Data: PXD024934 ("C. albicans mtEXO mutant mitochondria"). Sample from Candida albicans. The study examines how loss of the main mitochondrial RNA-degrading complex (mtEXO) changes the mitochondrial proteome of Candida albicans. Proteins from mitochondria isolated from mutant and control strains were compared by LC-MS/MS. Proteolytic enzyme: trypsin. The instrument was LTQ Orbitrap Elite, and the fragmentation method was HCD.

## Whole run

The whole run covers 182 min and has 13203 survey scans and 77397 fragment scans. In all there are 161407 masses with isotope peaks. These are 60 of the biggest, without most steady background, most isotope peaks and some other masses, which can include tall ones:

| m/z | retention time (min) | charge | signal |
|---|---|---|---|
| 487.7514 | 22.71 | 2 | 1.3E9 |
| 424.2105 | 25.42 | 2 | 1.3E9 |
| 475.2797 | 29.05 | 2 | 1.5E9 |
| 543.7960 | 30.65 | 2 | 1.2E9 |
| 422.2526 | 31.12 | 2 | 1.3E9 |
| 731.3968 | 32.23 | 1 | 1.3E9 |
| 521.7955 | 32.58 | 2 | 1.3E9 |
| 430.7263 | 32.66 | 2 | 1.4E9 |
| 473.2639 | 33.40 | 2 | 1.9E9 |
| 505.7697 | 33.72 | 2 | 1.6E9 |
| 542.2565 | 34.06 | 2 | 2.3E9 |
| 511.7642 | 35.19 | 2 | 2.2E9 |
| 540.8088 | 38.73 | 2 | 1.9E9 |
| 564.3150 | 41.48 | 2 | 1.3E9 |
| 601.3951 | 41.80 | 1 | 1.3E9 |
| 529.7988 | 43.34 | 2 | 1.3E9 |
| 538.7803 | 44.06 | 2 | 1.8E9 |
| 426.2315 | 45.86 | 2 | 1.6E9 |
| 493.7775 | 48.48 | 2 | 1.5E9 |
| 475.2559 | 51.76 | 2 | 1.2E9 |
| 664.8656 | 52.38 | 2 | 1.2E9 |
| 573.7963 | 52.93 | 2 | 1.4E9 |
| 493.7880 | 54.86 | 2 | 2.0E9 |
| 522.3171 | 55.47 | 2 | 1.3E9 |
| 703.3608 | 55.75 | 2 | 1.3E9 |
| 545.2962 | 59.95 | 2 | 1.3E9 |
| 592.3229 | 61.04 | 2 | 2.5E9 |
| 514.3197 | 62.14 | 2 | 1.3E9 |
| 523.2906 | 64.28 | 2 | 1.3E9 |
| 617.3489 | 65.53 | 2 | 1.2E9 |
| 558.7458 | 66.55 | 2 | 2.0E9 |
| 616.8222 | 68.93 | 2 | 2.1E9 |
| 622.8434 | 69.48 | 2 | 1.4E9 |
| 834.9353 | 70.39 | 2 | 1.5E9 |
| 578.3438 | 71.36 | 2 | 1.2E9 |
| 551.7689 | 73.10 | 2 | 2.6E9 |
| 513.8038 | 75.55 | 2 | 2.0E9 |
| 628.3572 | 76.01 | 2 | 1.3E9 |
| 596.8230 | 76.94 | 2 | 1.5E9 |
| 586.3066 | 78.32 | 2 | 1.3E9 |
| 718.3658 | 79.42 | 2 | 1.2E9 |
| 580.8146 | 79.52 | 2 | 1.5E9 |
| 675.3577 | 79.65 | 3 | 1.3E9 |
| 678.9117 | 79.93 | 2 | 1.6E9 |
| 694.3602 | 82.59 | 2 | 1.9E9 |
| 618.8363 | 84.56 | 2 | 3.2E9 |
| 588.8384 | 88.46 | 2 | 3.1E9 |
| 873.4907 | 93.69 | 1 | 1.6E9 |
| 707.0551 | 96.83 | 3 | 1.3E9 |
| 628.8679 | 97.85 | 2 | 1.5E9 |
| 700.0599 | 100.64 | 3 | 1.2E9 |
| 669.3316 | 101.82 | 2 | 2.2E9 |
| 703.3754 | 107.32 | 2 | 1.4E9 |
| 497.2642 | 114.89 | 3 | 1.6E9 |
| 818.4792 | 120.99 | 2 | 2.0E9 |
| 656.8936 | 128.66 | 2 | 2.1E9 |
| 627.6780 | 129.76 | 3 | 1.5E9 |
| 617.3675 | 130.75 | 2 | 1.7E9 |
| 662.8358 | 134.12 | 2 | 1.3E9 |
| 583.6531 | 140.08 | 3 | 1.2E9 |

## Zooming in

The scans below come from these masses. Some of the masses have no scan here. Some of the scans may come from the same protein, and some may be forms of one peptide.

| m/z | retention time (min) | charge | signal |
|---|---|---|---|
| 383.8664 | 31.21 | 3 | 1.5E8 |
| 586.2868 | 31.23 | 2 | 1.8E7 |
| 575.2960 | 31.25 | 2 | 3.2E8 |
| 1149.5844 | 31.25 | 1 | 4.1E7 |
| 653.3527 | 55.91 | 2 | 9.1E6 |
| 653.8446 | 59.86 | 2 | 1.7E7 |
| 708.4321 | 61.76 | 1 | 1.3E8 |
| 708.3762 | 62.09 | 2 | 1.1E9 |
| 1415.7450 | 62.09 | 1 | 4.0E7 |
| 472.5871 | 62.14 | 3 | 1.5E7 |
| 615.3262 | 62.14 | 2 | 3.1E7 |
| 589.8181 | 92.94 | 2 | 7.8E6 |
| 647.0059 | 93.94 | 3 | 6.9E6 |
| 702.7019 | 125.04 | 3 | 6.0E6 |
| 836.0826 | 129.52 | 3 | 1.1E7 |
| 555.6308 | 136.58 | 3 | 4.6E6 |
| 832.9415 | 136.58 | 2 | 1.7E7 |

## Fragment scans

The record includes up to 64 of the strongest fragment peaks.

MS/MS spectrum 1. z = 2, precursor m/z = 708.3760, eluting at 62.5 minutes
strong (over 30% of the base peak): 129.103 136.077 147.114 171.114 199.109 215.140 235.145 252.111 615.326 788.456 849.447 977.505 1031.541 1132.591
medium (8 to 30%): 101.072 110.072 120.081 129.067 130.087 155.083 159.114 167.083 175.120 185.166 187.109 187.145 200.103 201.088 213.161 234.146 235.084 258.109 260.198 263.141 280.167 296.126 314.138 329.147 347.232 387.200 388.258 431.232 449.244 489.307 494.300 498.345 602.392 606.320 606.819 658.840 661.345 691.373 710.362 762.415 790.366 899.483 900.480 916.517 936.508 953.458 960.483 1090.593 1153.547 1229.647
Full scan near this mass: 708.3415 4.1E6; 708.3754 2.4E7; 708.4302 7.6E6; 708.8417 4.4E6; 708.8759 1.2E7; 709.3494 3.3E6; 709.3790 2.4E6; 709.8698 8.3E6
ID: VSPTDQGELTGALK (almost certain)
Protein: NADH-cytochrome b5 reductase 2 (MCR1, Q59M70)
Matched peaks: y1 +K at 147.114, y2 +L at 260.198, y4 +GA at 388.258, y5 +T at 489.307, y6 +L at 602.392, y8 +GE at 788.456, y9 +Q at 916.517, y10 +D at 1031.541, y11 +T at 1132.591, y12 +P at 1229.647, y12 2+ at 615.326, y13 2+ +S at 658.840, b2 +VS at 187.109, y1-H2O at 129.103, y1-NH3 at 130.087, y9-NH3 at 899.483, y12-H2O 2+ at 606.320, y12-NH3 2+ at 606.819, a2 at 159.114, internal-PTD-H2O at 296.126, internal-PTD at 314.138, imm Q at 101.072

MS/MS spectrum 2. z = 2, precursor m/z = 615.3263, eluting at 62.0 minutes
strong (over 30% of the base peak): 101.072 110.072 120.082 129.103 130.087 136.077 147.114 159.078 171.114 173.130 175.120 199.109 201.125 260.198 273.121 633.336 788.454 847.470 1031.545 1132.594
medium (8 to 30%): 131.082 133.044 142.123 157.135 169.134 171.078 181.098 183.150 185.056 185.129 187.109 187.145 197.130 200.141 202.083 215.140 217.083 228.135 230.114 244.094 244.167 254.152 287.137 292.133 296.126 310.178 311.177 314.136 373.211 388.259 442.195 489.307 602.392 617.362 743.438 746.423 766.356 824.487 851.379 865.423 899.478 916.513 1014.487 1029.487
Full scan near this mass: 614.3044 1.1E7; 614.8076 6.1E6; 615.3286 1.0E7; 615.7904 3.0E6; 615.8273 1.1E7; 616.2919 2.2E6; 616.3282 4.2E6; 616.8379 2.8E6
Relative to scan 1, this peptide measures about 186.10 Da lighter. Shared peaks include scan 1's y2, y4, y5, y6, y8, y9, y10 and y11.
ID: PTDQGELTGALK (almost certain)
Protein: NADH-cytochrome b5 reductase 2 (MCR1, Q59M70)
Matched peaks: y1 +K at 147.114, y2 +L at 260.198, y4 +GA at 388.259, y5 +T at 489.307, y6 +L at 602.392, y8 +GE at 788.454, y9 +Q at 916.513, y10 +D at 1031.545, y11 +T at 1132.594, b2 +PT at 199.109, b3 +D at 314.136, b4 +Q at 442.195, y1-H2O at 129.103, y1-NH3 at 130.087, b2-H2O at 181.098, b3-H2O at 296.126, a2 at 171.114, internal-TGA at 230.114, imm Q at 101.072

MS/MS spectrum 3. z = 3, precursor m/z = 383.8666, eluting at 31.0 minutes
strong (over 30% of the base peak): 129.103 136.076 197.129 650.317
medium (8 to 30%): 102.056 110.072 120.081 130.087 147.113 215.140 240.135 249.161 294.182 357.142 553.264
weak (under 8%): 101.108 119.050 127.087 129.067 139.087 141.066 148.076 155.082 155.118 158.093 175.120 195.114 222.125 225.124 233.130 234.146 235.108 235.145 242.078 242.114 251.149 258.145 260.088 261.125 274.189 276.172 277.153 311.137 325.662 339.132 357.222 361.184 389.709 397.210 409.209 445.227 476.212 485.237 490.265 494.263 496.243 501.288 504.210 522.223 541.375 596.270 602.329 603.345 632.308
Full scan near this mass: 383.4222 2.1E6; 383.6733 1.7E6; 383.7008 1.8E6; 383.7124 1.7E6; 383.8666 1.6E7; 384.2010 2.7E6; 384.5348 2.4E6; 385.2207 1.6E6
ID: ELEKPGSDFK (almost certain)
Protein: NADH-cytochrome b5 reductase 2 (MCR1, Q59M70)
Matched peaks: y1 +K at 147.113, y2 +F at 294.182, y3 +D at 409.209, y4 +S at 496.243, y5 +G at 553.264, y6 +P at 650.317, y6 2+ at 325.662, y7 2+ +K at 389.709, y1-H2O at 129.103, y1-NH3 at 130.087, y2-H2O at 276.172, y2-NH3 at 277.153, y6-H2O at 632.308, y8-H2O 2+ at 445.227, b2-H2O at 225.124, a1 at 102.056, a2 at 215.140, internal-GSD-H2O at 242.078, internal-PGS at 242.114, internal-GSD at 260.088, internal-PGSD at 357.142, internal-PGSDF at 504.210, imm K at 101.108, imm F at 120.081

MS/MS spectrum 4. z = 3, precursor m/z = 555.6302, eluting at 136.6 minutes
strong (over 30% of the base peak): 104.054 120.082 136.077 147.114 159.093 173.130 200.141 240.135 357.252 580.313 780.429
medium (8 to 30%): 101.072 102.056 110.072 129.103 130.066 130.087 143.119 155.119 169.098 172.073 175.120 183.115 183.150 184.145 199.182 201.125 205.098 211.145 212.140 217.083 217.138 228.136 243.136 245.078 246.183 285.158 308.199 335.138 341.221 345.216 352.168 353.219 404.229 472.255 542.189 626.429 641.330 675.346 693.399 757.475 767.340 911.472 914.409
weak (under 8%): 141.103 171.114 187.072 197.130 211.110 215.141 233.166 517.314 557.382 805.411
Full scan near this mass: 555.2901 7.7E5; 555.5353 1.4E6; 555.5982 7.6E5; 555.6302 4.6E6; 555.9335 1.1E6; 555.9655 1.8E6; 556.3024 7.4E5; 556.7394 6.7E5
ID: NLLNGEIMSLGNYVK (almost certain)
Protein: SAM complex subunit (SAM50, A0A1D8PKC1)
Matched peaks: y1 +K at 147.114, y2 +V at 246.183, y5 +GNY at 580.313, y6 +L at 693.399, y7 +S at 780.429, y8 +M at 911.472, b2 +NL at 228.136, b3 +L at 341.221, b6 +NGE at 641.330, y1-H2O at 129.103, y1-NH3 at 130.087, b2-NH3 at 211.110, a2 at 200.141, internal-LNG at 285.158, internal-GNY at 335.138, imm E at 102.056, imm M at 104.054, imm Y at 136.077

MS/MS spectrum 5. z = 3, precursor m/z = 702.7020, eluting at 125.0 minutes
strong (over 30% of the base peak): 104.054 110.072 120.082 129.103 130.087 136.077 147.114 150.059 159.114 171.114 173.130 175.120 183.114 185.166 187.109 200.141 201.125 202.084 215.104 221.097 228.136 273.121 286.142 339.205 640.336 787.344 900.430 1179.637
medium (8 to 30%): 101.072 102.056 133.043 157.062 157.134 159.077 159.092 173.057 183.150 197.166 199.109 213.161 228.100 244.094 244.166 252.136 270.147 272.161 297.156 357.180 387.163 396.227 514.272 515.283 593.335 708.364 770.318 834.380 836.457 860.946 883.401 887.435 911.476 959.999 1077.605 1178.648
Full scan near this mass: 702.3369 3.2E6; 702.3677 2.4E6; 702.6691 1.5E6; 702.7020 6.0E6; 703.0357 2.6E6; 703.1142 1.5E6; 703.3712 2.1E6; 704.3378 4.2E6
ID: VSPTDQGELTGALKDLGFEK selected as M+1 (highly likely)
Protein: NADH-cytochrome b5 reductase 2 (MCR1, Q59M70)
Matched peaks: y1 +K at 147.114, y5 at 593.335, y6 +D at 708.364, y7 +K at 836.457, y10 +GAL at 1077.605, y11 +T at 1178.648, y16 2+ at 860.946, y17 2+ +T at 911.476, y18 2+ +P at 959.999, y18 3+ at 640.336, b2 +VS at 187.109, y1-H2O at 129.103, y1-NH3 at 130.087, a2 at 159.114, imm Q at 101.072, imm E at 102.056, imm F at 120.082

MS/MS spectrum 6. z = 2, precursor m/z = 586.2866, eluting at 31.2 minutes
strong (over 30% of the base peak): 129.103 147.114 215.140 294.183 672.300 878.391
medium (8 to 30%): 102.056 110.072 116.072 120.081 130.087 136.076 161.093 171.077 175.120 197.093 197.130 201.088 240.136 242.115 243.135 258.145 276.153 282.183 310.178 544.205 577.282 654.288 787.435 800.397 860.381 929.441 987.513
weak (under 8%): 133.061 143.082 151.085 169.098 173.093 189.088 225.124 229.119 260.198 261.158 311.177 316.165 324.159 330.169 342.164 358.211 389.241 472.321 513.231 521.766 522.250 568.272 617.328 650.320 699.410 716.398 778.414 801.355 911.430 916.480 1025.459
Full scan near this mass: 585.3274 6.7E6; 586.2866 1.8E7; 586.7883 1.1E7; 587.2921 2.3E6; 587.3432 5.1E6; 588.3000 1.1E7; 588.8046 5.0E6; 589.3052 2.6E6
Against scan 3, the neutral mass is about 21.98 Da heavier. Recurring here: that scan's y1 and y2. Shifted by that mass: that scan's y6 to 672.300.
ID: ELEKPGSDFK with a sodium ion in place of a proton (+21.982 Da) (unlocalised) (highly likely)
Protein: NADH-cytochrome b5 reductase 2 (MCR1, Q59M70)
Matched peaks: y1 +K at 147.114, y2 +F at 294.183, y6 at 672.300, y7 +K at 800.397, y8 +E at 929.441, y9 2+ +L at 521.766, b2 +EL at 243.135, b8 at 878.391, b9 +F at 1025.459, b9 2+ at 513.231, y1-H2O at 129.103, y1-NH3 at 130.087, y6-H2O at 654.288, y8-H2O at 911.430, b2-H2O at 225.124, b8-H2O at 860.381, a1 at 102.056, a2 at 215.140, precursor-H2O 2+ at 577.282, internal-EK-H2O at 240.136, internal-PGS at 242.115, internal-EK at 258.145, imm F at 120.081

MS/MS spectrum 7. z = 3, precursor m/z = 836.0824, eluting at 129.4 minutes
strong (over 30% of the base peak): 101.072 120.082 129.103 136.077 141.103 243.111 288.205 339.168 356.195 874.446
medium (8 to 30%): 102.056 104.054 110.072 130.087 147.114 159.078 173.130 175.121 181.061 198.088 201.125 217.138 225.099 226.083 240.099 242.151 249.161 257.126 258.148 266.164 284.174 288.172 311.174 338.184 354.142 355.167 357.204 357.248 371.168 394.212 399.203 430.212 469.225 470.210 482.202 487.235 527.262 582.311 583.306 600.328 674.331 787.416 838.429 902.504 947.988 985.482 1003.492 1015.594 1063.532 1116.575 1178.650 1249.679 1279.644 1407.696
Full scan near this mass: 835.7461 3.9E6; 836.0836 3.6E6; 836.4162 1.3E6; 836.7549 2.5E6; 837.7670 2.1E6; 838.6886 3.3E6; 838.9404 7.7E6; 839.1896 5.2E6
ID: QNLMIQQNQQYLESLFQDHK selected as M+1 (highly likely)
Protein: SAM complex subunit (SAM50, A0A1D8PKC1)
Matched peaks: y1 +K at 147.114, y2 +H at 284.174, y3 +D at 399.203, y4 +Q at 527.262, y5 +F at 674.331, y6 +L at 787.416, y6 2+ at 394.212, y7 +S at 874.446, y8 +E at 1003.492, y9 +L at 1116.575, y10 +Y at 1279.644, y11 +Q at 1407.696, b2 +QN at 243.111, b3 +L at 356.195, b4 +M at 487.235, b5 +I at 600.328, y1-H2O at 129.103, y1-NH3 at 130.087, y2-H2O at 266.164, y8-H2O at 985.482, b2-H2O at 225.099, b2-NH3 at 226.083, b3-H2O at 338.184, b3-NH3 at 339.168, b4-H2O at 469.225, b4-NH3 at 470.210, b5-H2O at 582.311, b7-H2O at 838.429, a1 at 101.072, internal-SL-CO at 173.130, internal-SL at 201.125, internal-IQ at 242.151, internal-QQ at 257.126, internal-QQN at 371.168, imm E at 102.056, imm M at 104.054, imm H at 110.072, imm F at 120.082, imm Y at 136.077

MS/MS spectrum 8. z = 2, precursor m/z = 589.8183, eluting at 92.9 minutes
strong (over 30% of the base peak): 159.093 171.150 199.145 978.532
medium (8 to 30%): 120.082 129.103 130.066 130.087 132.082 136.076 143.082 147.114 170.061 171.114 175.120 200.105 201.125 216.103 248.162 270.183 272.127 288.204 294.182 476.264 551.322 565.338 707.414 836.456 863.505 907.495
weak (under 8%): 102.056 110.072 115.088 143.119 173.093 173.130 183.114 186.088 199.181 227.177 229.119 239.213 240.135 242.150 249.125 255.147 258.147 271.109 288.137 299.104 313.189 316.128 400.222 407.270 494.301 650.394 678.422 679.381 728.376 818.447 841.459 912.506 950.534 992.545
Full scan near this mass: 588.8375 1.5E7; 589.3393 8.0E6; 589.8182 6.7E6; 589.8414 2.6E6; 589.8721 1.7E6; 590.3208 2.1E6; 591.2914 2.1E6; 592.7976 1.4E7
ID: WEGQIGFITK (almost certain)
Protein: NADH-cytochrome b5 reductase 2 (MCR1, Q59M70)
Matched peaks: y1 +K at 147.114, y2 +T at 248.162, y5 +GFI at 565.338, y6 +I at 678.422, y8 +GQ at 863.505, y9 +E at 992.545, b2 +WE at 316.128, y1-H2O at 129.103, y1-NH3 at 130.087, a2 at 288.137, imm E at 102.056, imm F at 120.082, imm W at 159.093
Further peaks fit a co-eluting peptide: VVAAEGVGSLFK (2+, m/z 588.84): b2 at 199.145, b3 at 270.183, y2 at 294.182, y3 at 407.270, y4 at 494.301, y5 at 551.322, y6 at 650.394, y7 at 707.414, y8 at 836.456, y9 at 907.495, y10 at 978.532

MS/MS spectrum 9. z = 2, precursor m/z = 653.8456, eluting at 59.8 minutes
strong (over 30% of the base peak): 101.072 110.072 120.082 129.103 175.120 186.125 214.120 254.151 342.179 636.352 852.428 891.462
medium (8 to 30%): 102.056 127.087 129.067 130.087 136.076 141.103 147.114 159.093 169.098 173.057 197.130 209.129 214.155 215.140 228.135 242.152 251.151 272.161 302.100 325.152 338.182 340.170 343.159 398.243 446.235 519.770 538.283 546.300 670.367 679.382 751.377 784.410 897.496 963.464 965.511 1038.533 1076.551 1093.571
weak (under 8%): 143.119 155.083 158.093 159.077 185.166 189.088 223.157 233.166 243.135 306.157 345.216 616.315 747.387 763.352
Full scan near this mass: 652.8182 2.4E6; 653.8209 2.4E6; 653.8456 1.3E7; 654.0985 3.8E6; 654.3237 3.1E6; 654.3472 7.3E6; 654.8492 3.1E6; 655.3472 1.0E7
ID: NVQITN(deam)GQLYR (almost certain)
Protein: SAM complex subunit (SAM50, A0A1D8PKC1)
Matched peaks: y1 +R at 175.120, y2 +Y at 338.182, y5 +GQL at 636.352, y6 +N(deam) at 751.377, y7 +T at 852.428, y8 +I at 965.511, y9 +Q at 1093.571, b2 +NV at 214.120, b3 +Q at 342.179, y1-NH3 at 158.093, y9-NH3 at 1076.551, y9-H2O 2+ at 538.283, b3-NH3 at 325.152, a2 at 186.125, imm Q at 101.072, imm Y at 136.076

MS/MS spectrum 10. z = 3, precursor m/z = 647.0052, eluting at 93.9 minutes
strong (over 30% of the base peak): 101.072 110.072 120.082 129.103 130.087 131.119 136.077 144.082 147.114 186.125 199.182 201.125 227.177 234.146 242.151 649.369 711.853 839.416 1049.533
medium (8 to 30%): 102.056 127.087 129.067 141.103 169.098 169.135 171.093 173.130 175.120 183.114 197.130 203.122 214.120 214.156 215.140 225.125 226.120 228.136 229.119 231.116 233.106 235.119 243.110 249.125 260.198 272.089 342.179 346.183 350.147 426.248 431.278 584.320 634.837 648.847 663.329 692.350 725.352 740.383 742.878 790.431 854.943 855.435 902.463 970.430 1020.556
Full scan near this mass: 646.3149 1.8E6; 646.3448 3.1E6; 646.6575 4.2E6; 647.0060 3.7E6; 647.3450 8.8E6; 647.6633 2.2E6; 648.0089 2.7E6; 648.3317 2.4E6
ID: NVQITN(deam)GQLYRDEFLK (highly likely)
Protein: SAM complex subunit (SAM50, A0A1D8PKC1)
Matched peaks: y1 +K at 147.114, y2 +L at 260.198, y10 2+ at 634.837, y11 2+ +N(deam) at 692.350, y12 2+ +T at 742.878, b2 +NV at 214.120, b3 +Q at 342.179, y1-H2O at 129.103, y1-NH3 at 130.087, y14-NH3 2+ at 854.943, a2 at 186.125, imm Q at 101.072, imm E at 102.056, imm F at 120.082, imm Y at 136.077

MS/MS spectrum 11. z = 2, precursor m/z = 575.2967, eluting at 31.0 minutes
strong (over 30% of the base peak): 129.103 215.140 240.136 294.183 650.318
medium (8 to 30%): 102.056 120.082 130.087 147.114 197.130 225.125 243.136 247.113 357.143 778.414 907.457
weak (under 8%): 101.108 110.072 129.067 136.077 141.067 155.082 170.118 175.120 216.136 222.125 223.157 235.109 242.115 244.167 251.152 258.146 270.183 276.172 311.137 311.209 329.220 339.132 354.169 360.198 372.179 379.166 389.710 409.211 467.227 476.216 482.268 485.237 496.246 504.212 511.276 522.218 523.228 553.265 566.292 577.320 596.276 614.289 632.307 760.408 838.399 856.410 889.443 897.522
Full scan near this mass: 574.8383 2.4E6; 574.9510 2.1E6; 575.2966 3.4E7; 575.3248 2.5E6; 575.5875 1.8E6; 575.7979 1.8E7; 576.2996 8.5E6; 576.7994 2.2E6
The same neutral mass as scan 3, at another charge and at about the same time. Recurring here: scan 3's y1, y2, y3, y4, y5, y6 and y7 2+.
ID: ELEKPGSDFK (almost certain)
Protein: NADH-cytochrome b5 reductase 2 (MCR1, Q59M70)
Matched peaks: y1 +K at 147.114, y2 +F at 294.183, y3 +D at 409.211, y4 +S at 496.246, y5 +G at 553.265, y6 +P at 650.318, y7 +K at 778.414, y7 2+ at 389.710, y8 +E at 907.457, b2 +EL at 243.136, b3 +E at 372.179, b8 at 856.410, y1-H2O at 129.103, y1-NH3 at 130.087, y2-H2O at 276.172, y6-H2O at 632.307, y7-H2O at 760.408, y8-H2O at 889.443, b2-H2O at 225.125, b3-H2O at 354.169, b4-H2O at 482.268, b8-H2O at 838.399, a1 at 102.056, a2 at 215.140, precursor-H2O 2+ at 566.292, internal-PG at 155.082, internal-EK-H2O at 240.136, internal-PGS at 242.115, internal-EK at 258.146, internal-PGSD at 357.143, internal-PGSDF at 504.212, imm K at 101.108, imm F at 120.082

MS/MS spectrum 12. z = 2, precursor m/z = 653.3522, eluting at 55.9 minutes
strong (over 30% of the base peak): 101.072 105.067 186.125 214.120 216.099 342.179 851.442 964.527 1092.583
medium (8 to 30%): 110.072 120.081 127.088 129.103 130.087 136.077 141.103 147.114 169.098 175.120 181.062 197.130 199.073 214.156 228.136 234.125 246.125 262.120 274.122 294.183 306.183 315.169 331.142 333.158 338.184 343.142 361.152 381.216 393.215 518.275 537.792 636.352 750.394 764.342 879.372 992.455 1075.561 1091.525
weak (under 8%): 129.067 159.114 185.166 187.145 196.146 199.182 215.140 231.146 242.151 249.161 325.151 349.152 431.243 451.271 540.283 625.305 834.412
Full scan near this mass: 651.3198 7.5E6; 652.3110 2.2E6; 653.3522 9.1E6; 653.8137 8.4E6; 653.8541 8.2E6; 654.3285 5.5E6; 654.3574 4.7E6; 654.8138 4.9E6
Relative to scan 9, this peptide measures about 0.99 Da lighter. Shared peaks include scan 9's b2, b3, y1, y2 and y5. Shifted by that mass: that scan's y6 to 750.394, y7 to 851.442, y8 to 964.527, y9 to 1092.583.
ID: NVQITNGQLYR (almost certain)
Protein: SAM complex subunit (SAM50, A0A1D8PKC1)
Matched peaks: y1 +R at 175.120, y2 +Y at 338.184, y3 +L at 451.271, y5 +GQ at 636.352, y6 +N at 750.394, y7 +T at 851.442, y8 +I at 964.527, y9 +Q at 1092.583, b2 +NV at 214.120, b3 +Q at 342.179, y7-NH3 at 834.412, y9-NH3 at 1075.561, y9-H2O 2+ at 537.792, b3-NH3 at 325.151, a2 at 186.125, imm Q at 101.072, imm Y at 136.077
Further peaks fit a co-eluting peptide: SQVIDMDSHFK (2+, m/z 653.81): y1 at 147.114, b2 at 216.099, y2 at 294.183, b3 at 315.169, y3 at 431.243, y4 at 518.275, y6 at 764.342, y7 at 879.372, y8 at 992.455, y9 at 1091.525

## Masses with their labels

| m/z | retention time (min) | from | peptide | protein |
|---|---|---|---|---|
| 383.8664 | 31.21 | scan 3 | ELEKPGSDFK | MCR1 |
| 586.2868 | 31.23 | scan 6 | ELEKPGSDFK and a sodium ion in place of a proton (+21.982 Da), position not fixed by the fragments | MCR1 |
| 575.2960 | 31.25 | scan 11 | ELEKPGSDFK | MCR1 |
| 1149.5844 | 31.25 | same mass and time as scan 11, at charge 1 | ELEKPGSDFK | MCR1 |
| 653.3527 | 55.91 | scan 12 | NVQITNGQLYR | SAM50 |
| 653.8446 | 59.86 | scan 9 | NVQITN(deam)GQLYR | SAM50 |
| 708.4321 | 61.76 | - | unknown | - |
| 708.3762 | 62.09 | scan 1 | VSPTDQGELTGALK | MCR1 |
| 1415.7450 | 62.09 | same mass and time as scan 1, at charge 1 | VSPTDQGELTGALK | MCR1 |
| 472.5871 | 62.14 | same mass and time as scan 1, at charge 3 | VSPTDQGELTGALK | MCR1 |
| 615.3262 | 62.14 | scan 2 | PTDQGELTGALK | MCR1 |
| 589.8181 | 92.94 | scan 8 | WEGQIGFITK | MCR1 |
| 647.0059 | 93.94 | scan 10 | NVQITN(deam)GQLYRDEFLK | SAM50 |
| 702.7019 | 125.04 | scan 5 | VSPTDQGELTGALKDLGFEK selected as M+1 | MCR1 |
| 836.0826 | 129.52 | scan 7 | QNLMIQQNQQYLESLFQDHK selected as M+1 | SAM50 |
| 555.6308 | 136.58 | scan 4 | NLLNGEIMSLGNYVK | SAM50 |
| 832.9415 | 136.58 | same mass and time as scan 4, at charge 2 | NLLNGEIMSLGNYVK | SAM50 |

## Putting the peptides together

- Scans 1, 2, 3, 5, 6, 8 and 11: 5 peptides of NADH-cytochrome b5 reductase 2 (MCR1, Q59M70). These scans cover residues 234-243, 249-258 and 276-295 of its 301 residues.
- Scans 4, 7, 9, 10 and 12: 4 peptides of SAM complex subunit (SAM50, A0A1D8PKC1). These scans cover residues 45-64, 72-87 and 92-106 of its 507 residues.